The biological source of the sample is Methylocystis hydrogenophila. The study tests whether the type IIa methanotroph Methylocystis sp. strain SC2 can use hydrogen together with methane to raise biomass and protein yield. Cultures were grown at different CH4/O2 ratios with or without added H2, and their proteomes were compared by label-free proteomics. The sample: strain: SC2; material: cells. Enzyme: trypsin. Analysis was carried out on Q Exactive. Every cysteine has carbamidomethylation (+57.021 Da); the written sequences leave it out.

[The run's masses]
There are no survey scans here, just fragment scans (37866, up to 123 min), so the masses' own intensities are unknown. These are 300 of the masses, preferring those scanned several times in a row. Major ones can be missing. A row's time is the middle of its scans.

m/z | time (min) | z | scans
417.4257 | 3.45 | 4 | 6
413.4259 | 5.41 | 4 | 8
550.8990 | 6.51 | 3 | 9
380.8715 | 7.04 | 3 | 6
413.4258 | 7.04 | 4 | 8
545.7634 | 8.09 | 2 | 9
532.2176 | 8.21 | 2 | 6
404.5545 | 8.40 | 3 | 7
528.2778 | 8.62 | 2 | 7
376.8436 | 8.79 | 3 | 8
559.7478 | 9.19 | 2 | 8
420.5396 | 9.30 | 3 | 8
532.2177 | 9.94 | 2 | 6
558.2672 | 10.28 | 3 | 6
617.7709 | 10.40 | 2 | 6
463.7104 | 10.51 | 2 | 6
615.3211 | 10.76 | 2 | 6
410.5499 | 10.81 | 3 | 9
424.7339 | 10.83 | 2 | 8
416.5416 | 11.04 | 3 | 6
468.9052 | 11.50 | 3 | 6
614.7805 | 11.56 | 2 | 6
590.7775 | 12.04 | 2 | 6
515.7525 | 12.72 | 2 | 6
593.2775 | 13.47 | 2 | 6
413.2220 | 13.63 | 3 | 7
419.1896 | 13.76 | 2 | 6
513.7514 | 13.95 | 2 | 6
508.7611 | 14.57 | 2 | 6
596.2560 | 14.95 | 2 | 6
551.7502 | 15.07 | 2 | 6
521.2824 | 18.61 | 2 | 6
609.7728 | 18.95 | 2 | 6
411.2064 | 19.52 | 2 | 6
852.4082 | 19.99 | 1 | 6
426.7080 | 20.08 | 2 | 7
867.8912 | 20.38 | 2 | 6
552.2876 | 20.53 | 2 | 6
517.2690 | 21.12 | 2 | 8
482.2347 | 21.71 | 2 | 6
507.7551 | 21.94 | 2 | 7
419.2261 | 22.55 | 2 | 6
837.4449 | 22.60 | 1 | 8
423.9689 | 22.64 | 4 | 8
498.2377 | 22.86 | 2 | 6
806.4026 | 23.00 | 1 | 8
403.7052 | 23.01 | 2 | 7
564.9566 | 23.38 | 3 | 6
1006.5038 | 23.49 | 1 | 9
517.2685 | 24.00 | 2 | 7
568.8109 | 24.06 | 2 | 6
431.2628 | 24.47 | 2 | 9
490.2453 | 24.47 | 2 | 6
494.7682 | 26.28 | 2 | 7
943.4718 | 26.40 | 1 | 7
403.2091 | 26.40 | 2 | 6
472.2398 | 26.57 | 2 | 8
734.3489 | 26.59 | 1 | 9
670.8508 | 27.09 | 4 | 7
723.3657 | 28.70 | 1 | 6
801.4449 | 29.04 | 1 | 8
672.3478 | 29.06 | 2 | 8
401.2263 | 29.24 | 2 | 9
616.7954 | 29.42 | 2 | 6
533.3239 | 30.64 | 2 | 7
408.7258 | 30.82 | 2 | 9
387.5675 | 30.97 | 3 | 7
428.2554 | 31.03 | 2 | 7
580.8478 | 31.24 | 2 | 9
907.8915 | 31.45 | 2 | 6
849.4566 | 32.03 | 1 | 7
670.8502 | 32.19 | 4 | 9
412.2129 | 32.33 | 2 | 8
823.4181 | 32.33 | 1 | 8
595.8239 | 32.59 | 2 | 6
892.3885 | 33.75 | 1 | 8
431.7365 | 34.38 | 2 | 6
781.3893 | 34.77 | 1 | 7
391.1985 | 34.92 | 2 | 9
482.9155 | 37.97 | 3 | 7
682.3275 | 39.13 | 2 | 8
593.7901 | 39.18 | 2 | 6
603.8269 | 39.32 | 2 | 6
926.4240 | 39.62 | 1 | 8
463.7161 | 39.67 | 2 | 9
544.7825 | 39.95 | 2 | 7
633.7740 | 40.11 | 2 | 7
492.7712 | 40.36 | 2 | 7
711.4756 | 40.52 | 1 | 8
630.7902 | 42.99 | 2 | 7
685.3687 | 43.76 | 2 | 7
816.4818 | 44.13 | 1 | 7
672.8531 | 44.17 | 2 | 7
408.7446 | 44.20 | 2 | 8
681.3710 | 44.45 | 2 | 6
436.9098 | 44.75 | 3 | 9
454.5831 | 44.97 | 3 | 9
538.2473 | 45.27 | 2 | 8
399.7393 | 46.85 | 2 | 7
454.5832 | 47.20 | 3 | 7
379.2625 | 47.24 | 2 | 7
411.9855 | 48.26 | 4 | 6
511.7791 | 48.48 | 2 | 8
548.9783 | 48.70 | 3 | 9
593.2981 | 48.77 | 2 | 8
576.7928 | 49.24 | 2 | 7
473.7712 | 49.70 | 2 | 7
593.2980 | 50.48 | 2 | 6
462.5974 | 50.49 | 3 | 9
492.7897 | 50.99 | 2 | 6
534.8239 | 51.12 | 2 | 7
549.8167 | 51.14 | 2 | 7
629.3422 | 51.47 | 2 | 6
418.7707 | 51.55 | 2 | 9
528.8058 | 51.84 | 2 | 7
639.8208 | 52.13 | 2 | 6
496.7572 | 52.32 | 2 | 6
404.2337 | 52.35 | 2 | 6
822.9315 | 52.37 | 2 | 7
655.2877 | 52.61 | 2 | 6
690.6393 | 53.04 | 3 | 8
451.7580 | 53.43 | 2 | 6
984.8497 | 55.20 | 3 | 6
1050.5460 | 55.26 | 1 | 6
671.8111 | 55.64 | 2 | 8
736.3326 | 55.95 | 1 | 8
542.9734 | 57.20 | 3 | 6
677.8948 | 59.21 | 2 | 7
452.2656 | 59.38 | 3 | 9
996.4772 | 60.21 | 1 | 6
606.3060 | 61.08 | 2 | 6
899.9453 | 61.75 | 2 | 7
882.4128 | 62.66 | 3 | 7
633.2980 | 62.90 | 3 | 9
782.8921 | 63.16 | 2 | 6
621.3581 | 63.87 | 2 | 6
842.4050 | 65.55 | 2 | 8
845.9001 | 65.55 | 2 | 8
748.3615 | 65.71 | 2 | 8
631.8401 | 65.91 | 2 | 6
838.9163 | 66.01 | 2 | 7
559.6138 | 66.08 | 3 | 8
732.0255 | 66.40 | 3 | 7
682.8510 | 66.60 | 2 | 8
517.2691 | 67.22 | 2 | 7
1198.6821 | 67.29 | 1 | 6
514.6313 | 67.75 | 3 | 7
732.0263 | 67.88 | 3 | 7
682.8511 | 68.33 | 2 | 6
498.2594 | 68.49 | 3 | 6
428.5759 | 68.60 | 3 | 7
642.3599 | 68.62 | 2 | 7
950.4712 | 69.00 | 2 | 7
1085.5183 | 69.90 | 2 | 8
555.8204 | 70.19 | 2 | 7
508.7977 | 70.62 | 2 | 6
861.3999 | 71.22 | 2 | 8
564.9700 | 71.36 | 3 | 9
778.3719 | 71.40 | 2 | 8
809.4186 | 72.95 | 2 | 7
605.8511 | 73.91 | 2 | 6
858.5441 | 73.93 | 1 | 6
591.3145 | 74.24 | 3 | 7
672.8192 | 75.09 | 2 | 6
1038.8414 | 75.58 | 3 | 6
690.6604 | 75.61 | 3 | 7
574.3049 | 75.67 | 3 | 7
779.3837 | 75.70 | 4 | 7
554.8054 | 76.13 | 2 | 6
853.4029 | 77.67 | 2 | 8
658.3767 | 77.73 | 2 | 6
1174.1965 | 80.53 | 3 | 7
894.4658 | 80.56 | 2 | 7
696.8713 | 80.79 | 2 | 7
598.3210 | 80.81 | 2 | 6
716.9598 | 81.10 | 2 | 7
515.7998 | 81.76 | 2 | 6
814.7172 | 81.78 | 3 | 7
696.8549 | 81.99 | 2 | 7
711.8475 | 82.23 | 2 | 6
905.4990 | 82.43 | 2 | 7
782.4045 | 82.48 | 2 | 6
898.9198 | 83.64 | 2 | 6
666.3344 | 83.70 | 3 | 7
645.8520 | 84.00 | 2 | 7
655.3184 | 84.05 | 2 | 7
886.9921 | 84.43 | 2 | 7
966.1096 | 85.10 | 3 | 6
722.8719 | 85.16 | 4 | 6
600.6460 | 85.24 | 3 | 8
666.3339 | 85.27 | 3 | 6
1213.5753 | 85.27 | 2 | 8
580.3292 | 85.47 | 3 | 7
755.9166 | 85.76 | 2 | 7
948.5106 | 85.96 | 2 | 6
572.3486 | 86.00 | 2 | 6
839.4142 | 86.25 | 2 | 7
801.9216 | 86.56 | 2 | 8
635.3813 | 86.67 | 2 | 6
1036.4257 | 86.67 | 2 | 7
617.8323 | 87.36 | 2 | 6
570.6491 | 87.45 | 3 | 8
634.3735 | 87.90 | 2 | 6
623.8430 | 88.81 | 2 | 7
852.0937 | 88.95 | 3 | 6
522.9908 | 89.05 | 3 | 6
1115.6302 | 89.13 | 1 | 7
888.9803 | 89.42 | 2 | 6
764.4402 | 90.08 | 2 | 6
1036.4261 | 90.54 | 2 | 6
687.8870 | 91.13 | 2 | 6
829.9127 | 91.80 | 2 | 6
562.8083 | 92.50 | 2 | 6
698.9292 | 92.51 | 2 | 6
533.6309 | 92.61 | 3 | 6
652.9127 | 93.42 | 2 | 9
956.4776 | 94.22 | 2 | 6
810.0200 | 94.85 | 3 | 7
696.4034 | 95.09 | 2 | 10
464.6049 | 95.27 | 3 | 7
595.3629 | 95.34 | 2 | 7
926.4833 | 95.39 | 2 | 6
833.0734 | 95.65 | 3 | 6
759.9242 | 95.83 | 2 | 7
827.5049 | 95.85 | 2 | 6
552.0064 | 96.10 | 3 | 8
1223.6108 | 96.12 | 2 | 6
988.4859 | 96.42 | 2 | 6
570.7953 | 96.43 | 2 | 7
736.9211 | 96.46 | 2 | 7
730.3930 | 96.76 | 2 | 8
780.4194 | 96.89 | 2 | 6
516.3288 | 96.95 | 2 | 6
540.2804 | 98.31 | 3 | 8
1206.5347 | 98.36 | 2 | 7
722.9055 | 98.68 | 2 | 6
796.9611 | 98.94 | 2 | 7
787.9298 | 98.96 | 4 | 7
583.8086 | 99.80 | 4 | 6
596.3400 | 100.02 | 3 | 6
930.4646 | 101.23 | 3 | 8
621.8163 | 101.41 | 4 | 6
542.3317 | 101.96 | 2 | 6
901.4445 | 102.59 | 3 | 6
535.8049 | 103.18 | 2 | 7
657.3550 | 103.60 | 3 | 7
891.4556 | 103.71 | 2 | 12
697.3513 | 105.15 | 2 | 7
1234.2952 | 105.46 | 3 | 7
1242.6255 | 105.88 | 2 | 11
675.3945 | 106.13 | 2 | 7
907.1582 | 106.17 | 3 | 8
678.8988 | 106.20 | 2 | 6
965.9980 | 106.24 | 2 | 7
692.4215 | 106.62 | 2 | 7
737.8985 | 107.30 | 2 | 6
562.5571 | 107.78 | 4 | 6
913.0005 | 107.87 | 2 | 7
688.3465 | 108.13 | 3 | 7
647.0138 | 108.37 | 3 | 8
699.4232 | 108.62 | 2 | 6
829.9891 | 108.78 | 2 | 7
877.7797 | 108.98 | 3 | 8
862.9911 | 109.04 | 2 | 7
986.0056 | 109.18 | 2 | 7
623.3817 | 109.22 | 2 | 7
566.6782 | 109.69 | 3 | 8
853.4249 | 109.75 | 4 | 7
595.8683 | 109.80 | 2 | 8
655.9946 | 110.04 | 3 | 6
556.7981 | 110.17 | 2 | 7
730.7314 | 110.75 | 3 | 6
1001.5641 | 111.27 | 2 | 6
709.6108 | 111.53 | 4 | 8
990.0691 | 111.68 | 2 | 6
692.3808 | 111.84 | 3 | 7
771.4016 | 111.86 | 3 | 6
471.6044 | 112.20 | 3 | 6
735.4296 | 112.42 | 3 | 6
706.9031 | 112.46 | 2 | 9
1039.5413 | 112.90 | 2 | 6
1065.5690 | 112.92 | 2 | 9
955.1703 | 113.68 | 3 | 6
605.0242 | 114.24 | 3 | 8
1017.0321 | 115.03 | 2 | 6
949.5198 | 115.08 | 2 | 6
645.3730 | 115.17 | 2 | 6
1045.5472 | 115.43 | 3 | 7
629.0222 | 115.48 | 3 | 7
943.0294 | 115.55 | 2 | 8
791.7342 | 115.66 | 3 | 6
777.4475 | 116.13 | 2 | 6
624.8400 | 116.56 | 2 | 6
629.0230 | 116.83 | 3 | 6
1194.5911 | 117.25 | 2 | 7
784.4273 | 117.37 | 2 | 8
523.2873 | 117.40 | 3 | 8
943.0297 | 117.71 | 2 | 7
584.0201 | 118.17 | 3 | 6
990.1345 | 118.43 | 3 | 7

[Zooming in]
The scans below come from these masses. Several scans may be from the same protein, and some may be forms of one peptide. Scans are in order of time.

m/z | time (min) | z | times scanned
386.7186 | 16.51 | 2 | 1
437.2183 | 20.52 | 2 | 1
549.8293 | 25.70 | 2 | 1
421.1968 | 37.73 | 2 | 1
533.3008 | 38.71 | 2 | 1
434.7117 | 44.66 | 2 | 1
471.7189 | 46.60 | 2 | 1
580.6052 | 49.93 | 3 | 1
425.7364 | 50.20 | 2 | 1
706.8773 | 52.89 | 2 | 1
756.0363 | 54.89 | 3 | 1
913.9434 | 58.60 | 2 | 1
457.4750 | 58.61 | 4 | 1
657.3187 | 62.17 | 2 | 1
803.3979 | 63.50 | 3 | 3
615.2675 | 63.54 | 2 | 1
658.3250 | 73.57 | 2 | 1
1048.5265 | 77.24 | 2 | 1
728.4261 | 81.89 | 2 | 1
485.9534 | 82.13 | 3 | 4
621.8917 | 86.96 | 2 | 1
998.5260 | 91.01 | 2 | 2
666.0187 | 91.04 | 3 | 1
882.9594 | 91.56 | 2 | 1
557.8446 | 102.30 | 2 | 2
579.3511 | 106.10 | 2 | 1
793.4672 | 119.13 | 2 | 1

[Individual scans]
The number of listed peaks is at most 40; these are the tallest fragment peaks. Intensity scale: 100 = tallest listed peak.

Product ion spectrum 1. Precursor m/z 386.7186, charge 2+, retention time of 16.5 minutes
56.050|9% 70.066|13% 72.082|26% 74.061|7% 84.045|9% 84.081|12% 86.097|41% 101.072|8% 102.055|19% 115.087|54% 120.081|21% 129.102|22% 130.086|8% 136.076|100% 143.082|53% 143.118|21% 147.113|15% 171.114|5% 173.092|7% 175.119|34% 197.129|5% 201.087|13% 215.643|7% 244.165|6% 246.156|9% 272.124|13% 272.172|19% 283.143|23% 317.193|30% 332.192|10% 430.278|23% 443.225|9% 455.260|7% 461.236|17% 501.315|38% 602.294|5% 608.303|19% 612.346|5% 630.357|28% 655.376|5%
Fragment assignments:
175.12 y(1) +R
246.16 y(2) +A
317.19 y(3) +A
430.28 y(4) +I
215.64 y(4)(2+)
501.32 y(5) +A
630.36 y(6) +E
143.08 b(2) +AA
272.12 b(3) +E
612.35 y(6)-H2O
115.09 a(2)
173.09 int AE-CO
201.09 int AE
84.05 imm. E-H2O
86.10 imm. L/I
102.06 imm. E
Proposed peptides:
#1 AAEAIAAR	99%
Protein: Phenylalanine--tRNA ligase alpha subunit (pheS, A0ABX6EF11, Methylocystis rosea)

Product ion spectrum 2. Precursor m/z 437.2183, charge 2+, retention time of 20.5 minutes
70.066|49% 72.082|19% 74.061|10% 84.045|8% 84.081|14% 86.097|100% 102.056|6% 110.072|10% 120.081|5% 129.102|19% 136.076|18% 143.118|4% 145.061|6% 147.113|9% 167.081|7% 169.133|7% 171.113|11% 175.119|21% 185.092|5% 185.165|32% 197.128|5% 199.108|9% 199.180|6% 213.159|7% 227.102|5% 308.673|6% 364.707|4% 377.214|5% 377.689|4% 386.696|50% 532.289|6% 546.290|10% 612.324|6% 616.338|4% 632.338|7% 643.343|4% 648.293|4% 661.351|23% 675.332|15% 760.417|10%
Fragment assignments:
175.12 y(1) +R
546.29 y(4) +ELE
675.33 y(5) +E
386.70 y(6)(2+) +P
199.11 b(2) +TP
377.69 y(6)-H2O(2+)
74.06 a(1)
171.11 a(2)
227.10 int PE
70.07 imm. P
84.05 imm. E-H2O
86.10 imm. L/I
102.06 imm. E
Proposed peptides:
#1 TPEELER	95%
Protein: HupV protein (EHO51_17470, A0A3G8M8Q1, Methylocystis rosea)

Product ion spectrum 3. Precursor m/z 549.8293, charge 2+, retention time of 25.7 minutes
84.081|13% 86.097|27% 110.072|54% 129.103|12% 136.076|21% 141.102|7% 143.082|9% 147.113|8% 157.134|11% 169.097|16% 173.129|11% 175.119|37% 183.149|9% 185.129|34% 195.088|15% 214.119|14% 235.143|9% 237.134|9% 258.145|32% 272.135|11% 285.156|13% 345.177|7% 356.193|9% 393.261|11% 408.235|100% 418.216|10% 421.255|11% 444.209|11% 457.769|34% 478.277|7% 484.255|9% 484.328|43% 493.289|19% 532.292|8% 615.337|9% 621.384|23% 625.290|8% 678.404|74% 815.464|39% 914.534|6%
Fragment assignments:
175.12 y(1) +R
484.33 y(4) +PLV
621.38 y(5) +H
678.40 y(6) +G
815.46 y(7) +H
408.24 y(7)(2+)
914.53 y(8) +V
457.77 y(8)(2+)
493.29 y(9)(2+) +A
185.13 b(2) +LA
421.26 b(4) +VH
478.28 b(5) +G
615.34 b(6) +H
157.13 a(2)
393.26 a(4)
195.09 int HG
237.13 int VH
86.10 imm. L/I
110.07 imm. H
Proposed peptides:
#1 LAVHGHPLVR	99%
Protein: HupV protein (EHO51_17470, A0A3G8M8Q1, Methylocystis rosea)

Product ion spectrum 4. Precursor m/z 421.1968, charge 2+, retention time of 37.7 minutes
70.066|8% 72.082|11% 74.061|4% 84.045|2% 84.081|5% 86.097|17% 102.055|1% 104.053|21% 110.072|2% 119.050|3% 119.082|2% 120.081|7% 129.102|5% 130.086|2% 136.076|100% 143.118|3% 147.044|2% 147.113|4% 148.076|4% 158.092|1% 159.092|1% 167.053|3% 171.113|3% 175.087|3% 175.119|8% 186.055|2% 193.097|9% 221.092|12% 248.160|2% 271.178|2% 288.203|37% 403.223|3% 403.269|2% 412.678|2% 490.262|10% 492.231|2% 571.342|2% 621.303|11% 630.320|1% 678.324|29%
Fragment assignments:
175.12 y(1) +R
288.20 y(2) +L
490.26 y(4) +SD
621.30 y(5) +M
678.32 y(6) +G
221.09 b(2) +YG
158.09 y(1)-NH3
271.18 y(2)-NH3
193.10 a(2)
86.10 imm. L/I
104.05 imm. M
136.08 imm. Y
Proposed peptides:
#1 YGMSDLR	99%
Protein: Phenylalanine--tRNA ligase alpha subunit (pheS, A0ABX6EF11, Methylocystis rosea)

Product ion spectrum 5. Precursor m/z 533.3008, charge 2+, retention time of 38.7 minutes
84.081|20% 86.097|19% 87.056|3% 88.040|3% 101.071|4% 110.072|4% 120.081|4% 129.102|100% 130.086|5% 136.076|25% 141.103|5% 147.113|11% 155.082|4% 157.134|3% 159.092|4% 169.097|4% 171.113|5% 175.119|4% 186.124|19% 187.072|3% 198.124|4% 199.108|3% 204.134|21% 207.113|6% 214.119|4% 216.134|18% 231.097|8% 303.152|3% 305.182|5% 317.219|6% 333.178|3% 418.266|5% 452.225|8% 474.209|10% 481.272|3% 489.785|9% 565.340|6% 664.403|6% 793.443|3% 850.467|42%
Fragment assignments:
147.11 y(1) +K
204.13 y(2) +G
317.22 y(3) +L
418.27 y(4) +T
565.34 y(5) +F
664.40 y(6) +V
793.44 y(7) +E
850.47 y(8) +G
489.79 y(9)(2+) +K
216.13 b(2) +SK
129.10 y(1)-H2O
130.09 y(1)-NH3
186.12 y(2)-H2O
481.27 y(9)-NH3(2+)
198.12 b(2)-H2O
199.11 b(2)-NH3
84.08 imm. K-NH3
86.10 imm. L/I
120.08 imm. F
Proposed peptides:
#1 SKGEVFTLGK	99%
Protein: Metal ABC transporter substrate-binding protein (F7D13_01945, A0ABX6EDC1, Methylocystis rosea)

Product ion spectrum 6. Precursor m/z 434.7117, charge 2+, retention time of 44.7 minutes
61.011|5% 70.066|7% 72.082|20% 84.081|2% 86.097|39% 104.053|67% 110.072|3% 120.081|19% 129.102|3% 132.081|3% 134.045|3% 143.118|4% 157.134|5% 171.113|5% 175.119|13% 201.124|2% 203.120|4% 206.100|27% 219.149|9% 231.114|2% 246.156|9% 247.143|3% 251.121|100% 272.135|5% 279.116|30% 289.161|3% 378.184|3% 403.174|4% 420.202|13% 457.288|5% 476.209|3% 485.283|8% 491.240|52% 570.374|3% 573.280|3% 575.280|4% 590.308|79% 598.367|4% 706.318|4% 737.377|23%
Fragment assignments:
175.12 y(1) +R
289.16 y(2) +N
420.20 y(3) +M
491.24 y(4) +A
590.31 y(5) +V
737.38 y(6) +F
279.12 b(2) +MF
378.18 b(3) +V
272.14 y(2)-NH3
403.17 y(3)-NH3
573.28 y(5)-NH3
251.12 a(2)
143.12 int VA-CO
171.11 int VA
219.15 int FV-CO
247.14 int FV
72.08 imm. V
104.05 imm. M
120.08 imm. F
Proposed peptides:
#1 MFVAMNR	99%
Protein: Antibiotic biosynthesis monooxygenase (EHO51_17270, A0A3G8MAU1, Methylocystis rosea)

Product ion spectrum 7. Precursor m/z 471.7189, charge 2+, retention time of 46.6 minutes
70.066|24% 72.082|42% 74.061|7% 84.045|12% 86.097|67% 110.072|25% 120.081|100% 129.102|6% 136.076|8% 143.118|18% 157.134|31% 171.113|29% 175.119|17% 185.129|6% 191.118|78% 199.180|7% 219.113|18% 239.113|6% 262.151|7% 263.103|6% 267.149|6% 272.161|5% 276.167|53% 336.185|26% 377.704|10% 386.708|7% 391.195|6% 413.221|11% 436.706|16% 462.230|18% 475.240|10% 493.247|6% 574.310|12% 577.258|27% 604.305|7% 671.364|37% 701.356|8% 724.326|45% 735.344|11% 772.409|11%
Fragment assignments:
175.12 y(1) +R
276.17 y(2) +T
391.20 y(3) +D
462.23 y(4) +A
577.26 y(5) +D
724.33 y(6) +F
219.11 b(2) +AF
191.12 a(2)
263.10 int FD
74.06 imm. T
120.08 imm. F
Proposed peptides:
#1 AFFDADTR	99%
Protein: Phenylalanine--tRNA ligase alpha subunit (pheS, A0ABX6EF11, Methylocystis rosea)

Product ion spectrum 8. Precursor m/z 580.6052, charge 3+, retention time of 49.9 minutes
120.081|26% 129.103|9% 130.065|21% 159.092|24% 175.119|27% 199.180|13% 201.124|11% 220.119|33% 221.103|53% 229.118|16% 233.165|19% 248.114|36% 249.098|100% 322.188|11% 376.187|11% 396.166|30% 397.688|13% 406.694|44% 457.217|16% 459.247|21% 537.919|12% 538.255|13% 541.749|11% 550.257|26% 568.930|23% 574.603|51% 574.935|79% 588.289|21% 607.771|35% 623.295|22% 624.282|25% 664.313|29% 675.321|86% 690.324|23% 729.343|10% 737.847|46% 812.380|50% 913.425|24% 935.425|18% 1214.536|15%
Fragment assignments:
175.12 y(1) +R
322.19 y(2) +F
459.25 y(3) +H
588.29 y(4) +E
675.32 y(5) +S
812.38 y(6) +H
406.69 y(6)(2+)
913.43 y(7) +T
457.22 y(7)(2+)
550.26 y(8)(2+) +W
1214.54 y(9) +D
607.77 y(9)(2+)
664.31 y(10)(2+) +I
737.85 y(11)(2+) +F
537.92 y(12)(3+) +H
397.69 y(6)-H2O(2+)
541.75 y(8)-NH3(2+)
248.11 b(2)-H2O
249.10 b(2)-NH3
396.17 b(3)-NH3
623.30 b(5)-H2O
624.28 b(5)-NH3
574.60 prec-H2O(3+)
574.94 prec-NH3(3+)
201.12 int ID-CO
229.12 int ID
376.19 int FID
120.08 imm. F
159.09 imm. W
538.26 y(12)(3+) 13C
Proposed peptides:
#1 QHFIDWTHSEHFR	99%
Protein: Antibiotic biosynthesis monooxygenase (EHO51_17270, A0A3G8MAU1, Methylocystis rosea)

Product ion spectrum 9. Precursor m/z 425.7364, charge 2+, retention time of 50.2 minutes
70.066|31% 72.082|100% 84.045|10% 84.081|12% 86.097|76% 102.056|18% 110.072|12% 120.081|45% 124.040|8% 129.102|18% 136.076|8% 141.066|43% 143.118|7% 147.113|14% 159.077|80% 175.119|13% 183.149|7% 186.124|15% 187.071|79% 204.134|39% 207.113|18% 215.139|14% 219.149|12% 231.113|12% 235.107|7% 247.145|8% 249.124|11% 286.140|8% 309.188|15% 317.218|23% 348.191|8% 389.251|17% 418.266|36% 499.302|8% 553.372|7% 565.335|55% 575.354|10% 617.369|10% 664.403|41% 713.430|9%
Against scan 5, the neutral mass is about 215.13 Da lighter. Recurring here: scan 5's y(1), y(2), y(3), y(4), y(5) and y(6).
Fragment assignments:
147.11 y(1) +K
204.13 y(2) +G
317.22 y(3) +L
418.27 y(4) +T
565.34 y(5) +F
664.40 y(6) +V
187.07 b(2) +GE
286.14 b(3) +V
129.10 y(1)-H2O
186.12 y(2)-H2O
159.08 a(2)
215.14 int TL
219.15 int VF-CO
231.11 int FT-H2O
247.15 int VF
249.12 int FT
348.19 int VFT
72.08 imm. V
84.05 imm. E-H2O
84.08 imm. K-NH3
86.10 imm. L/I
102.06 imm. E
120.08 imm. F
Proposed peptides:
#1 GEVFTLGK	99%
Protein: Metal ABC transporter substrate-binding protein (F7D13_01945, A0ABX6EDC1, Methylocystis rosea)

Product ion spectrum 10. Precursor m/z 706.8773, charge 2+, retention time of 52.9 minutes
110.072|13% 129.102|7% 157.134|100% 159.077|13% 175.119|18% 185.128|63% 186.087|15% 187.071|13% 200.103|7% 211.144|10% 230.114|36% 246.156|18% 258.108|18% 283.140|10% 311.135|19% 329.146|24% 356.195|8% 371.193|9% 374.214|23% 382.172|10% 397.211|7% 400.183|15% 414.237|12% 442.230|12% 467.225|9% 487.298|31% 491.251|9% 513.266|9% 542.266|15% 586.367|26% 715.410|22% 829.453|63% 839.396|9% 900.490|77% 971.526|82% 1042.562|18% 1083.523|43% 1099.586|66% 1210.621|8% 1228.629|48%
Fragment assignments:
175.12 y(1) +R
246.16 y(2) +A
374.21 y(3) +Q
487.30 y(4) +L
586.37 y(5) +V
715.41 y(6) +E
829.45 y(7) +N
900.49 y(8) +A
971.53 y(9) +A
1042.56 y(10) +A
1099.59 y(11) +G
1228.63 y(12) +E
185.13 b(2) +AI
371.19 b(4) +EG
442.23 b(5) +A
513.27 b(6) +A
1210.62 y(12)-H2O
157.13 a(2)
414.24 a(5)
159.08 int EG-CO
186.09 int AN
187.07 int EG
200.10 int QA
258.11 int EGA
329.15 int EGAA
Proposed peptides:
#1 AIEGAAANEVLQAR	99%
Protein: HupV protein (EHO51_17470, A0A3G8M8Q1, Methylocystis rosea)

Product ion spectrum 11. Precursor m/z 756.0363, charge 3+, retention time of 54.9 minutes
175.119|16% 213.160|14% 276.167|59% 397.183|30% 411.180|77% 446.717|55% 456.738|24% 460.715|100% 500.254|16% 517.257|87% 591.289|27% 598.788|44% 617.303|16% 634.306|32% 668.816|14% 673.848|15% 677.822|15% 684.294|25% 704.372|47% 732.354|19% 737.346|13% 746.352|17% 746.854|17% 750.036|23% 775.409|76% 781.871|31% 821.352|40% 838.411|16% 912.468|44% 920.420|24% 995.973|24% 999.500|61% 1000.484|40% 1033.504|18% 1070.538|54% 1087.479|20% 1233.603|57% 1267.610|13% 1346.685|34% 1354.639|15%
Fragment assignments:
175.12 y(1) +R
276.17 y(2) +T
591.29 y(4) +WE
704.37 y(5) +L
775.41 y(6) +A
912.47 y(7) +H
456.74 y(7)(2+)
999.50 y(8) +S
500.25 y(8)(2+)
1070.54 y(9) +A
1233.60 y(10) +Y
617.30 y(10)(2+)
1346.69 y(11) +L
673.85 y(11)(2+)
684.29 b(6)
821.35 b(7) +H
411.18 b(7)(2+)
920.42 b(8) +V
460.72 b(8)(2+)
1033.50 b(9) +L
517.26 b(9)(2+)
598.79 b(10)(2+) +Y
1267.61 b(11) +A
634.31 b(11)(2+)
1354.64 b(12) +S
677.82 b(12)(2+)
746.35 b(13)(2+) +H
781.87 b(14)(2+) +A
838.41 b(15)(2+) +L
995.97 b(17)(2+) +WE
668.82 b(12)-H2O(2+)
737.35 b(13)-H2O(2+)
750.04 prec-H2O(3+)
213.16 int VL
746.85 b(13)(2+) 13C
Proposed peptides:
#1 GPEREDHVLYASHALWETR	99%
Protein: Antibiotic biosynthesis monooxygenase (EHO51_17270, A0A3G8MAU1, Methylocystis rosea)

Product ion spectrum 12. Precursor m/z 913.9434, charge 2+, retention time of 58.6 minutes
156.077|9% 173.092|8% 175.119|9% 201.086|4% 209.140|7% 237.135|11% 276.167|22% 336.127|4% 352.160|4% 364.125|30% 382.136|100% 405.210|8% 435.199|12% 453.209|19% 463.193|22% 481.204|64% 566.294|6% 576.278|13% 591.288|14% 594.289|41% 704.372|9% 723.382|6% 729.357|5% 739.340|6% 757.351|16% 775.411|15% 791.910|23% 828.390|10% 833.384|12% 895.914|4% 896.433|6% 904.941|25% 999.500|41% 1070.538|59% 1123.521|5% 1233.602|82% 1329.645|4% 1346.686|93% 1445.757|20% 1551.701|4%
Against scan 11, the neutral mass is about 439.21 Da lighter. Recurring here: scan 11's y(2), y(4), y(5), y(6), y(8), y(9), y(10) and y(11). Moved by the same mass: scan 11's b(7) to 382.14 (b(3) here), b(8) to 481.20 (b(4) here), b(9) to 594.29 (b(5) here), b(11) to 828.39 (b(7) here).
Fragment assignments:
175.12 y(1) +R
276.17 y(2) +T
405.21 y(3) +E
591.29 y(4) +W
704.37 y(5) +L
775.41 y(6) +A
999.50 y(8) +SH
1070.54 y(9) +A
1233.60 y(10) +Y
1346.69 y(11) +L
1445.76 y(12) +V
723.38 y(12)(2+)
791.91 y(13)(2+) +H
382.14 b(3) +EDH
481.20 b(4) +V
594.29 b(5) +L
757.35 b(6) +Y
828.39 b(7) +A
1123.52 b(10) +SHA
364.13 b(3)-H2O
463.19 b(4)-H2O
576.28 b(5)-H2O
739.34 b(6)-H2O
453.21 a(4)
566.29 a(5)
729.36 a(6)
904.94 prec-H2O(2+)
209.14 int HV-CO
237.14 int HV
352.16 int DHV
Proposed peptides:
#1 EDHVLYASHALWETR	99%
Protein: Antibiotic biosynthesis monooxygenase (EHO51_17270, A0A3G8MAU1, Methylocystis rosea)

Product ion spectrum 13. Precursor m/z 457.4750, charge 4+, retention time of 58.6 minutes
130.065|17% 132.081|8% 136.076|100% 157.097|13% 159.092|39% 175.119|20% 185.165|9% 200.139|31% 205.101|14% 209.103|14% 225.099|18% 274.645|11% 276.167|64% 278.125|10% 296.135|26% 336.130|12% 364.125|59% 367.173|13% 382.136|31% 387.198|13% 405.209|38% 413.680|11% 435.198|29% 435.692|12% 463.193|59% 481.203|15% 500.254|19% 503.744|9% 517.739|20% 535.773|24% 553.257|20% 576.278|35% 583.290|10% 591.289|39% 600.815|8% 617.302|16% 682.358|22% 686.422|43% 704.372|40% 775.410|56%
The same neutral mass as scan 12, at another charge and at about the same time. The peaks in common include scan 12's b(3), b(4), y(1), y(2), y(3), y(4), y(5) and y(6).
Fragment assignments:
175.12 y(1) +R
276.17 y(2) +T
405.21 y(3) +E
591.29 y(4) +W
704.37 y(5) +L
775.41 y(6) +A
500.25 y(8)(2+) +SH
535.77 y(9)(2+) +A
617.30 y(10)(2+) +Y
382.14 b(3) +EDH
481.20 b(4) +V
387.20 y(3)-H2O
364.13 b(3)-H2O
463.19 b(4)-H2O
576.28 b(5)-H2O
517.74 b(9)-H2O(2+)
553.26 b(10)-H2O(2+)
209.10 int HA
225.10 int SH
278.13 int ASH-H2O
296.14 int ASH
367.17 int ASHA
136.08 imm. Y
159.09 imm. W
Proposed peptides:
#1 EDHVLYASHALWETR	99%
Protein: Antibiotic biosynthesis monooxygenase (EHO51_17270, A0A3G8MAU1, Methylocystis rosea)

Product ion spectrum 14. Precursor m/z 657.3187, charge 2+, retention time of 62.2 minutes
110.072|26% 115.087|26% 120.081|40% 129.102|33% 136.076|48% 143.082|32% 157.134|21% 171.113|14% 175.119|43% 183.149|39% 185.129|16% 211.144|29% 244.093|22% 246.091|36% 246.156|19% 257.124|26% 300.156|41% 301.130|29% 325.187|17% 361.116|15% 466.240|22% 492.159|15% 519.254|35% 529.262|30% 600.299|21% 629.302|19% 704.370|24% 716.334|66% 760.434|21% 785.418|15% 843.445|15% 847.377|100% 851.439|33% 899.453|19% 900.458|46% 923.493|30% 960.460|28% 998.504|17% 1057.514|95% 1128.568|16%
Fragment assignments:
175.12 y(1) +R
466.24 y(4) +GAY
629.30 y(5) +Y
716.33 y(6) +S
847.38 y(7) +M
960.46 y(8) +L
1057.51 y(9) +P
529.26 y(9)(2+)
143.08 b(2) +AA
257.12 b(3) +N
115.09 a(2)
183.15 int PL-CO
211.14 int PL
325.19 int NPL
136.08 imm. Y
Proposed peptides:
#1 AANPLMSYGAYR	99%
Protein: HupV protein (EHO51_17470, A0A3G8M8Q1, Methylocystis rosea)

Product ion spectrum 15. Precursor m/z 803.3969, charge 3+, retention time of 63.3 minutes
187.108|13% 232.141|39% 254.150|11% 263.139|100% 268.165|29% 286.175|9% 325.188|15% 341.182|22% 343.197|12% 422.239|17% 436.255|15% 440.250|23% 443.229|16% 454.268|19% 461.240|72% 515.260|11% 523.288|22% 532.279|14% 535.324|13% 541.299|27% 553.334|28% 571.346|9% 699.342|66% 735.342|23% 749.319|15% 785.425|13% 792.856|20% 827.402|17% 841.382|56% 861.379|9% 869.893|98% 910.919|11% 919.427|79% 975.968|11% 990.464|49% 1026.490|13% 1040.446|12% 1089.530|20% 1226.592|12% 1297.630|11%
Fragment assignments:
232.14 y(2) +GR
515.26 y(5) +PAD
699.34 y(7) +PS
827.40 y(8) +Q
990.46 y(9) +Y
1089.53 y(10) +V
1226.59 y(11) +H
1297.63 y(12) +A
735.34 y(14)(2+) +GD
792.86 y(15)(2+) +D
841.38 y(16)(2+) +P
869.89 y(17)(2+) +G
919.43 y(18)(2+) +V
975.97 y(19)(2+) +I
1026.49 y(20)(2+) +T
571.35 b(6)
861.38 y(17)-NH3(2+)
910.92 y(18)-NH3(2+)
440.25 b(5)-H2O
553.33 b(6)-H2O
254.15 int VGP
263.14 int VY
Proposed peptides:
#1 VGVTTIVGPDGDAHVYQPSPADGR	99%
Protein: Metal ABC transporter substrate-binding protein (F7D13_01945, A0ABX6EDC1, Methylocystis rosea)

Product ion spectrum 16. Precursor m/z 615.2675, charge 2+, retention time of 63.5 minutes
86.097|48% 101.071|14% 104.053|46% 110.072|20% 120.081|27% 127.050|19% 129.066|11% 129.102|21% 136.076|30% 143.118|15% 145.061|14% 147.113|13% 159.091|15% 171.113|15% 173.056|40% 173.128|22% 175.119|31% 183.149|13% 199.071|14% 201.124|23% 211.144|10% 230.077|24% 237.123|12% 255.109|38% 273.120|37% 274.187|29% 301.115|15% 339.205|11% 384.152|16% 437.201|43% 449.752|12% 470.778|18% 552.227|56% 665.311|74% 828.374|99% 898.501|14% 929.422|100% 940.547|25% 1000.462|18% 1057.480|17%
Fragment assignments:
175.12 y(1) +R
437.20 y(3) +MM
552.23 y(4) +D
665.31 y(5) +I
828.37 y(6) +Y
929.42 y(7) +T
1000.46 y(8) +A
1057.48 y(9) +G
173.06 b(2) +GD
230.08 b(3) +G
301.12 b(4) +A
384.15 b(5)-H2O
145.06 a(2)
273.12 a(4)
101.07 int GA-CO
129.07 int GA
86.10 imm. L/I
104.05 imm. M
136.08 imm. Y
Proposed peptides:
#1 GDGATYIDMMR	99%
Protein: Metal ABC transporter substrate-binding protein (F7D13_01945, A0ABX6EDC1, Methylocystis rosea)

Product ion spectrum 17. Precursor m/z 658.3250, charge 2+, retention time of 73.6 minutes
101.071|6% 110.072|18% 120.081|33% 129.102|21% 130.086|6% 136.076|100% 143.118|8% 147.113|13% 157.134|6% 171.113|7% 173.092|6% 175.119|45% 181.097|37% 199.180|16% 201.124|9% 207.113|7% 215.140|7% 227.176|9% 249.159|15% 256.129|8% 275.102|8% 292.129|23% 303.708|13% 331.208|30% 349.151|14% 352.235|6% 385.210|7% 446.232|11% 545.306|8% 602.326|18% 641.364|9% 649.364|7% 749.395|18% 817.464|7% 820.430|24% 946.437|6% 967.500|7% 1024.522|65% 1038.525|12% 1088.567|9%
Fragment assignments:
175.12 y(1) +R
446.23 y(4) +GVD
545.31 y(5) +V
602.33 y(6) +G
749.40 y(7) +F
820.43 y(8) +A
967.50 y(9) +F
1024.52 y(10) +G
292.13 b(2) +YQ
349.15 b(3) +G
275.10 b(2)-NH3
101.07 imm. Q
120.08 imm. F
136.08 imm. Y
Proposed peptides:
#1 YQGFAFGVGVDR	99%
Protein: Phenylalanine--tRNA ligase alpha subunit (pheS, A0ABX6EF11, Methylocystis rosea)

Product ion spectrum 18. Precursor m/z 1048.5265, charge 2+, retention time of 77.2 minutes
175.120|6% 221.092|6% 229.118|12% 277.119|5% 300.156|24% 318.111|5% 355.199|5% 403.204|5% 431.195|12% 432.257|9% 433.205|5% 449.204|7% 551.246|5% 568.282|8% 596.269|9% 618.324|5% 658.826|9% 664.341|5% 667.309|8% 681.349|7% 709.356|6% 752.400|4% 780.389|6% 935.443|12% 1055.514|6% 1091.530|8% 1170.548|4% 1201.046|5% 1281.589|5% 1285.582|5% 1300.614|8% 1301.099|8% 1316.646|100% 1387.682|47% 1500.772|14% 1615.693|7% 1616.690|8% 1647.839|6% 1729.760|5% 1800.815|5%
Fragment assignments:
175.12 y(1) +R
432.26 y(4) +VSA
618.32 y(6) +AD
935.44 y(9) +STE
1091.53 y(11) +GV
1316.65 y(13) +PQ
658.83 y(13)(2+)
1387.68 y(14) +A
1500.77 y(15) +I
1647.84 y(16) +F
221.09 b(2) +YG
449.20 b(4) +VE
596.27 b(5) +F
709.36 b(6) +I
780.39 b(7) +A
431.20 b(4)-H2O
752.40 a(7)
229.12 int VE
277.12 int EF
433.21 int GVEF
Proposed peptides:
#1 YGVEFIAPQGVSTEADVSAR	90%
Protein: Metal ABC transporter substrate-binding protein (F7D13_01945, A0ABX6EDC1, Methylocystis rosea)

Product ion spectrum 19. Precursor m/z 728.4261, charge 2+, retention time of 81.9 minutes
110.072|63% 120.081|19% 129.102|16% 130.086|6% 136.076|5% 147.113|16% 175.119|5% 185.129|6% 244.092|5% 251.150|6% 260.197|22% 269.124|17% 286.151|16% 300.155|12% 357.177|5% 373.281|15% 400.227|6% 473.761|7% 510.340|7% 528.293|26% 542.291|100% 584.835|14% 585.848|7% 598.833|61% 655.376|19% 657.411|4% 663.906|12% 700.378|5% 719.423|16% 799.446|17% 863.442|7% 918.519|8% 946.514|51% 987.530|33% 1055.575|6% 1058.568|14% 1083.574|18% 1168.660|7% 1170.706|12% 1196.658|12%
Fragment assignments:
147.11 y(1) +K
260.20 y(2) +L
373.28 y(3) +L
510.34 y(4) +H
657.41 y(5) +F
1170.71 y(10)
663.91 y(11)(2+) +R
286.15 b(2) +ER
700.38 b(6)
799.45 b(7) +V
400.23 b(7)(2+)
946.51 b(8) +F
473.76 b(8)(2+)
1083.57 b(9) +H
542.29 b(9)(2+)
1196.66 b(10) +L
598.83 b(10)(2+)
655.38 b(11)(2+) +L
129.10 y(1)-H2O
130.09 y(1)-NH3
269.12 b(2)-NH3
918.52 a(8)
1055.58 a(9)
1168.66 a(10)
719.42 prec-H2O(2+)
251.15 int HL
110.07 imm. H
120.08 imm. F
Proposed peptides:
#1 ERPGFIVFHLLK	99%
Protein: Antibiotic biosynthesis monooxygenase (EHO51_17270, A0A3G8MAU1, Methylocystis rosea)

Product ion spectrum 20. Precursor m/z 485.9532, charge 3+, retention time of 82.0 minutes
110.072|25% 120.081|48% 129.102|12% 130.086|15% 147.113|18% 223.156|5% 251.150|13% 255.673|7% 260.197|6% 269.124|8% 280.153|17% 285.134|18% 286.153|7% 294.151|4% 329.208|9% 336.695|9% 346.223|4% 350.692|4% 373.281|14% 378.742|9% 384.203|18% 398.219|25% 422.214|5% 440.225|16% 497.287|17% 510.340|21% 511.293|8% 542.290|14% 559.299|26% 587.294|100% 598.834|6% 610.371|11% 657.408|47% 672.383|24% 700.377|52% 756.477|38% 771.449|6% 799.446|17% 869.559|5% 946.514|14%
Same neutral mass as scan 19, at another charge and at about the same time. Shared peaks include that scan's b(8), b(9)(2+), b(10)(2+), y(1), y(2), y(3), y(4) and y(5).
Fragment assignments:
147.11 y(1) +K
260.20 y(2) +L
373.28 y(3) +L
510.34 y(4) +H
255.67 y(4)(2+)
657.41 y(5) +F
329.21 y(5)(2+)
756.48 y(6) +V
378.74 y(6)(2+)
869.56 y(7) +I
286.15 b(2) +ER
440.23 b(4) +PG
587.29 b(5) +F
294.15 b(5)(2+)
700.38 b(6) +I
350.69 b(6)(2+)
799.45 b(7) +V
946.51 b(8) +F
542.29 b(9)(2+) +H
598.83 b(10)(2+) +L
129.10 y(1)-H2O
130.09 y(1)-NH3
269.12 b(2)-NH3
422.21 b(4)-H2O
559.30 a(5)
672.38 a(6)
771.45 a(7)
223.16 int HL-CO
251.15 int HL
285.13 int FH
384.20 int VFH
398.22 int FHL
497.29 int IVFH
110.07 imm. H
120.08 imm. F
Proposed peptides:
#1 ERPGFIVFHLLK	99%
Protein: Antibiotic biosynthesis monooxygenase (EHO51_17270, A0A3G8MAU1, Methylocystis rosea)

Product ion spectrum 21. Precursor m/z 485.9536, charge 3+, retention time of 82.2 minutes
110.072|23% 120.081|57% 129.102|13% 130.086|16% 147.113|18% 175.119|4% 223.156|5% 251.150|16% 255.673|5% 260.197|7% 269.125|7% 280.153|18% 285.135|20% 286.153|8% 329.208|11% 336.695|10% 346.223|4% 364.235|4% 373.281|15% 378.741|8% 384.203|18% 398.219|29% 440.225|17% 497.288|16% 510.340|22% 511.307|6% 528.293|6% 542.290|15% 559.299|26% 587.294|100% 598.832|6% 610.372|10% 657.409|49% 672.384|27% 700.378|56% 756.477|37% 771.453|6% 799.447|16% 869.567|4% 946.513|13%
Same precursor as scan 20 and at about the same time. Recurring here: that scan's y(3), y(4), y(4)(2+), y(5), y(5)(2+), y(6), y(6)(2+) and y(7).
Fragment assignments:
147.11 y(1) +K
260.20 y(2) +L
373.28 y(3) +L
510.34 y(4) +H
255.67 y(4)(2+)
657.41 y(5) +F
329.21 y(5)(2+)
756.48 y(6) +V
378.74 y(6)(2+)
869.57 y(7) +I
286.15 b(2) +ER
440.23 b(4) +PG
587.29 b(5) +F
700.38 b(6) +I
799.45 b(7) +V
946.51 b(8) +F
542.29 b(9)(2+) +H
598.83 b(10)(2+) +L
129.10 y(1)-H2O
130.09 y(1)-NH3
269.13 b(2)-NH3
559.30 a(5)
672.38 a(6)
771.45 a(7)
223.16 int HL-CO
251.15 int HL
285.14 int FH
364.24 int HLL
384.20 int VFH
398.22 int FHL
497.29 int IVFH
511.31 int FHLL
110.07 imm. H
120.08 imm. F
Proposed peptides:
#1 ERPGFIVFHLLK	99%
Protein: Antibiotic biosynthesis monooxygenase (EHO51_17270, A0A3G8MAU1, Methylocystis rosea)

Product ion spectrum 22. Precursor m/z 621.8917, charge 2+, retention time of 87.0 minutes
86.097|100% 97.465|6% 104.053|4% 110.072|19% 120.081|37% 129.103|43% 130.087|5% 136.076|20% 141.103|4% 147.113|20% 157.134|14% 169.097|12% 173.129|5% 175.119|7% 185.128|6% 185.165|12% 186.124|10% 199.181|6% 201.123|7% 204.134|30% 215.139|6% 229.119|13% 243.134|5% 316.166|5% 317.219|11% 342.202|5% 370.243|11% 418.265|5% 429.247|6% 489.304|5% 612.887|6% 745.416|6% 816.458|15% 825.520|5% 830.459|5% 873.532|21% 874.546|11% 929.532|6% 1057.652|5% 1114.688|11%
Fragment assignments:
147.11 y(1) +K
204.13 y(2) +G
317.22 y(3) +L
418.27 y(4) +T
489.30 y(5) +A
873.53 y(9)
1057.65 y(11) +AI
1114.69 y(12) +G
186.12 b(2) +KG
370.24 b(4) +AI
825.52 b(9)
129.10 y(1)-H2O
130.09 y(1)-NH3
169.10 b(2)-NH3
612.89 prec-H2O(2+)
157.13 int AI-CO
173.13 int IS-CO
185.13 int AI
201.12 int IS
215.14 int TL
86.10 imm. L/I
Proposed peptides:
#1 KGAISALLATLGK	99%
Protein: Phenylalanine--tRNA ligase alpha subunit (pheS, A0ABX6EF11, Methylocystis rosea)

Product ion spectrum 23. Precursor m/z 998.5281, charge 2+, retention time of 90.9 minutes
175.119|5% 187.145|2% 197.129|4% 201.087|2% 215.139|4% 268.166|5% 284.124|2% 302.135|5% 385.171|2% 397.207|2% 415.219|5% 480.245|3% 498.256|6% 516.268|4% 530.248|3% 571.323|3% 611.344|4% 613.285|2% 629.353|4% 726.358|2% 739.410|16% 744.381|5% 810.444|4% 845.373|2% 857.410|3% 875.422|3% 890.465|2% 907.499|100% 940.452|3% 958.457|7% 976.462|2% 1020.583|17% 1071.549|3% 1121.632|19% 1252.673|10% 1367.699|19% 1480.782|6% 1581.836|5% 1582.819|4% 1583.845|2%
Fragment assignments:
175.12 y(1) +R
571.32 y(5)
739.41 y(7) +PA
810.44 y(8) +A
907.50 y(9) +P
1020.58 y(10) +L
1121.63 y(11) +T
1252.67 y(12) +M
1367.70 y(13) +D
1480.78 y(14) +L
1581.84 y(15) +T
215.14 b(2) +LT
415.22 b(4) +AE
516.27 b(5) +T
629.35 b(6) +L
744.38 b(7) +D
875.42 b(8) +M
976.46 b(9) +T
890.47 y(9)-NH3
197.13 b(2)-H2O
268.17 b(3)-H2O
397.21 b(4)-H2O
498.26 b(5)-H2O
611.34 b(6)-H2O
857.41 b(8)-H2O
958.46 b(9)-H2O
1071.55 b(10)-H2O
187.15 a(2)
201.09 int AE
284.12 int TAE-H2O
302.14 int TAE
Proposed peptides:
#1 LTAETLDMTLPAPAGPLER	99%
Protein: Phenylalanine--tRNA ligase alpha subunit (pheS, A0ABX6EF11, Methylocystis rosea)

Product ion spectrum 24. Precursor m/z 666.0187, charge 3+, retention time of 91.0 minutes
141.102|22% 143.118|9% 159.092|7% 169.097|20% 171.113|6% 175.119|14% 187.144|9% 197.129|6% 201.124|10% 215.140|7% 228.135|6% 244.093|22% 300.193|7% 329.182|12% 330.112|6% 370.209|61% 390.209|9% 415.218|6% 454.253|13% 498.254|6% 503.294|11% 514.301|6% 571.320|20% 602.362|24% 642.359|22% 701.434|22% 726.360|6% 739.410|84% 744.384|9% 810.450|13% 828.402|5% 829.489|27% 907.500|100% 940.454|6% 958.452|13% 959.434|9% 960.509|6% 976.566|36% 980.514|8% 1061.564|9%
Same neutral mass as scan 23, in a different charge state and at about the same time. Shared peaks include that scan's b(2), b(4), b(7), y(1), y(5), y(7), y(8) and y(9).
Fragment assignments:
175.12 y(1) +R
514.30 y(4) +PLE
571.32 y(5) +G
642.36 y(6) +A
739.41 y(7) +P
370.21 y(7)(2+)
810.45 y(8) +A
907.50 y(9) +P
454.25 y(9)(2+)
215.14 b(2) +LT
415.22 b(4) +AE
744.38 b(7) +TLD
197.13 b(2)-H2O
498.25 b(5)-H2O
726.36 b(7)-H2O
958.45 b(9)-H2O
187.14 a(2)
141.10 int PA-CO
169.10 int PA
Proposed peptides:
#1 LTAETLDMTLPAPAGPLER	99%
Protein: Phenylalanine--tRNA ligase alpha subunit (pheS, A0ABX6EF11, Methylocystis rosea)
Another precursor seems to contribute: AGDIFQVVLSQR, charge 2, m/z 666.87; its peaks: b(3) 244.09, y(3) 390.21, y(4) 503.29, y(5) 602.36, y(6) 701.43, y(7) 829.49

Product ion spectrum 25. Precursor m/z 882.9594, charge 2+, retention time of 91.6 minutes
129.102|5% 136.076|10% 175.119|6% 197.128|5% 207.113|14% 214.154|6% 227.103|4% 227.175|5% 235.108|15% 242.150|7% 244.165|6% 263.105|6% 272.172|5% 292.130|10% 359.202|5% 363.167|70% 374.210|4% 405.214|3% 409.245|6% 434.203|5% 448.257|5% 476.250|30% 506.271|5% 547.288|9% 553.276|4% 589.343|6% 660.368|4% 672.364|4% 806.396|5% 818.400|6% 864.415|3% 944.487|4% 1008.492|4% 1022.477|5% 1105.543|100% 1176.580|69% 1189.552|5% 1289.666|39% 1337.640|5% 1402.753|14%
Fragment assignments:
175.12 y(1) +R
272.17 y(2) +P
359.20 y(3) +S
506.27 y(4) +F
806.40 y(6) +WN
1008.49 y(8) +TT
1105.54 y(9) +P
553.28 y(9)(2+)
1176.58 y(10) +A
1289.67 y(11) +I
1402.75 y(12) +I
235.11 b(2) +AY
363.17 b(3) +Q
476.25 b(4) +I
660.37 b(6) +IA
207.11 a(2)
448.26 a(4)
214.15 int QI-CO
227.18 int II
242.15 int QI
292.13 int YQ
405.21 int YQI
136.08 imm. Y
Proposed peptides:
#1 AYQIIAPTTWNFSPR	99%
Protein: HupV protein (EHO51_17470, A0A3G8M8Q1, Methylocystis rosea)

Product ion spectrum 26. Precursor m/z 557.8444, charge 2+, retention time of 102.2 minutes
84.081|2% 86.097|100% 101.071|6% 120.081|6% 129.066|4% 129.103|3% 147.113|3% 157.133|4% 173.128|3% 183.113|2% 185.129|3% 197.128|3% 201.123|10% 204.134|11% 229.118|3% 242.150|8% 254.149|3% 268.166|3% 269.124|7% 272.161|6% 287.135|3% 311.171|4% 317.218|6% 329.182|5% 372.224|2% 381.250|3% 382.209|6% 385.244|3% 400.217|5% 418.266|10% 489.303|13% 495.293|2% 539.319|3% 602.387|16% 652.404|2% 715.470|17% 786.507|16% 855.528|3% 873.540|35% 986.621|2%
Against scan 22, the neutral mass is about 128.09 Da lighter. The peaks in common include that scan's y(1), y(2), y(3), y(4), y(5) and y(9). Shifted by that mass: that scan's b(4) to 242.15 (b(3) here).
Fragment assignments:
147.11 y(1) +K
204.13 y(2) +G
317.22 y(3) +L
418.27 y(4) +T
489.30 y(5) +A
602.39 y(6) +L
715.47 y(7) +L
786.51 y(8) +A
873.54 y(9) +S
986.62 y(10) +I
129.07 b(2) +GA
242.15 b(3) +I
329.18 b(4) +S
400.22 b(5) +A
129.10 y(1)-H2O
385.24 y(8)-NH3(2+)
855.53 y(9)-H2O
311.17 b(4)-H2O
382.21 b(5)-H2O
495.29 b(6)-H2O
101.07 a(2)
372.22 a(5)
157.13 int AI-CO
173.13 int IS-CO
183.11 int IS-H2O
185.13 int AI
201.12 int IS
254.15 int AIS-H2O
272.16 int AIS
84.08 imm. K-NH3
86.10 imm. L/I
Proposed peptides:
#1 GAISALLATLGK	99%
Protein: Phenylalanine--tRNA ligase alpha subunit (pheS, A0ABX6EF11, Methylocystis rosea)

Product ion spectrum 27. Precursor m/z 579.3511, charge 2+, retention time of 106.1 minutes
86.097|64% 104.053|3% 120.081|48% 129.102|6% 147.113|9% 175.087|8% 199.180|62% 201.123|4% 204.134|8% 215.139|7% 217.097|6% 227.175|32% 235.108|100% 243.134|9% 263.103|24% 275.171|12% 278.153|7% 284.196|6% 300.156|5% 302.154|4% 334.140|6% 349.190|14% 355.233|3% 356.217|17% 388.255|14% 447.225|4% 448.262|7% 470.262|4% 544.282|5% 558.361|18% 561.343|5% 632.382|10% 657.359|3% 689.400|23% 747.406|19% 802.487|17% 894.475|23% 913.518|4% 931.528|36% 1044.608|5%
Fragment assignments:
147.11 y(1) +K
204.13 y(2) +G
275.17 y(3) +A
388.26 y(4) +L
558.36 y(6) +GI
689.40 y(7) +M
802.49 y(8) +I
931.53 y(9) +E
1044.61 y(10) +L
227.18 b(2) +LL
356.22 b(3) +E
657.36 b(6) +IMG
129.10 y(1)-H2O
913.52 y(9)-H2O
199.18 a(2)
215.14 int LE-CO
243.13 int LE
284.20 int GIL
302.15 int IMG
355.23 int GILA
86.10 imm. L/I
104.05 imm. M
Proposed peptides:
#1 LLEIMGILAGK	99%
Protein: HupV protein (EHO51_17470, A0A3G8M8Q1, Methylocystis rosea)

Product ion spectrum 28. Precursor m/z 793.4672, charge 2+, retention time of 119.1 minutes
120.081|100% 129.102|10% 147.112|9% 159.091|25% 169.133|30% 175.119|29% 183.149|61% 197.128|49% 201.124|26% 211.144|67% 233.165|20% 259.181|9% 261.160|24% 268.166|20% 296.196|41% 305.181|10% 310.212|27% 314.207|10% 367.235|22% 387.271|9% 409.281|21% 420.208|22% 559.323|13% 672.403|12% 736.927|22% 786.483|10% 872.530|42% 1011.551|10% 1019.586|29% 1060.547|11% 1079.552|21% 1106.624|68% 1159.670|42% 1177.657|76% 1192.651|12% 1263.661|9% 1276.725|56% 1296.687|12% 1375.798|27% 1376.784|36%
Fragment assignments:
175.12 y(1) +R
387.27 y(3) +LV
559.32 y(5) +GD
672.40 y(6) +I
1019.59 y(9) +FSI
1106.62 y(10) +S
1177.66 y(11) +A
1276.73 y(12) +V
1375.80 y(13) +V
736.93 y(14)(2+) +P
211.14 b(2) +IP
310.21 b(3) +V
409.28 b(4) +V
183.15 a(2)
169.13 int PV-CO
197.13 int PV
201.12 int SI
296.20 int PVV
314.21 int SII
367.24 int PVVA
120.08 imm. F
Proposed peptides:
#1 IPVVASFSIIGDLVR	99%
Protein: Metal ABC transporter substrate-binding protein (F7D13_01945, A0ABX6EDC1, Methylocystis rosea)

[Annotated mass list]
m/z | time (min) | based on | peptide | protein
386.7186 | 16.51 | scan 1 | AAEAIAAR | pheS
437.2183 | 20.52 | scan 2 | TPEELER | HupV protein (A0A3G8M8Q1)
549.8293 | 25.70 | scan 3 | LAVHGHPLVR | HupV protein (A0A3G8M8Q1)
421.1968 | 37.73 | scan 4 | YGMSDLR | pheS
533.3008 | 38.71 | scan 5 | SKGEVFTLGK | Metal ABC transporter substrate-binding protein (A0ABX6EDC1)
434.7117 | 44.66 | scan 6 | MFVAMNR | Antibiotic biosynthesis monooxygenase (A0A3G8MAU1)
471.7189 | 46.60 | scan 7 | AFFDADTR | pheS
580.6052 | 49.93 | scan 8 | QHFIDWTHSEHFR | Antibiotic biosynthesis monooxygenase (A0A3G8MAU1)
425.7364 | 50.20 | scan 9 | GEVFTLGK | Metal ABC transporter substrate-binding protein (A0ABX6EDC1)
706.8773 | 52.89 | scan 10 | AIEGAAANEVLQAR | HupV protein (A0A3G8M8Q1)
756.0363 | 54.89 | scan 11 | GPEREDHVLYASHALWETR | Antibiotic biosynthesis monooxygenase (A0A3G8MAU1)
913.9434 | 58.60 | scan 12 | EDHVLYASHALWETR | Antibiotic biosynthesis monooxygenase (A0A3G8MAU1)
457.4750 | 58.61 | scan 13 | EDHVLYASHALWETR | Antibiotic biosynthesis monooxygenase (A0A3G8MAU1)
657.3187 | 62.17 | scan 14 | AANPLMSYGAYR | HupV protein (A0A3G8M8Q1)
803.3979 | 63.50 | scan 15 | VGVTTIVGPDGDAHVYQPSPADGR | Metal ABC transporter substrate-binding protein (A0ABX6EDC1)
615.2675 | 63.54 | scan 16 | GDGATYIDMMR | Metal ABC transporter substrate-binding protein (A0ABX6EDC1)
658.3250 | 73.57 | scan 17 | YQGFAFGVGVDR | pheS
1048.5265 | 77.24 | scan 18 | YGVEFIAPQGVSTEADVSAR | Metal ABC transporter substrate-binding protein (A0ABX6EDC1)
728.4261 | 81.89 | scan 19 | ERPGFIVFHLLK | Antibiotic biosynthesis monooxygenase (A0A3G8MAU1)
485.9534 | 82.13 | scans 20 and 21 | ERPGFIVFHLLK | Antibiotic biosynthesis monooxygenase (A0A3G8MAU1)
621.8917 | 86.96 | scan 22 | KGAISALLATLGK | pheS
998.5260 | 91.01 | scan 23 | LTAETLDMTLPAPAGPLER | pheS
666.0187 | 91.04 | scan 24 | LTAETLDMTLPAPAGPLER | pheS
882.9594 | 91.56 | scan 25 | AYQIIAPTTWNFSPR | HupV protein (A0A3G8M8Q1)
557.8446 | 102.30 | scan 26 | GAISALLATLGK | pheS
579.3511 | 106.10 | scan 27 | LLEIMGILAGK | HupV protein (A0A3G8M8Q1)
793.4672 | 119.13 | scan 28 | IPVVASFSIIGDLVR | Metal ABC transporter substrate-binding protein (A0ABX6EDC1)

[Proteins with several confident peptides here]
- Scans 1, 4, 7, 17, 22, 23, 24 and 26: 7 peptides of Phenylalanine--tRNA ligase alpha subunit (pheS, A0ABX6EF11, Methylocystis rosea). These scans cover residues 35-47, 67-74, 87-105, 307-318 and 324-338 of its 359 residues.
- Scans 2, 3, 10, 14, 25 and 27: 6 peptides of HupV protein (EHO51_17470, A0A3G8M8Q1, Methylocystis rosea). These scans cover residues 135-148, 151-161, 213-219, 248-259, 338-347 and 425-439 of its 483 residues.
- Scans 5, 9, 15, 16, 18 and 28: 6 peptides of Metal ABC transporter substrate-binding protein (F7D13_01945, A0ABX6EDC1, Methylocystis rosea). These scans cover residues 26-40, 47-70, 98-107, 197-216 and 269-279 of its 291 residues.
- Scans 6, 8, 11, 12, 13, 19, 20 and 21: 5 peptides of Antibiotic biosynthesis monooxygenase (EHO51_17270, A0A3G8MAU1, Methylocystis rosea). These scans cover residues 1-7 and 31-74 of its 113 residues.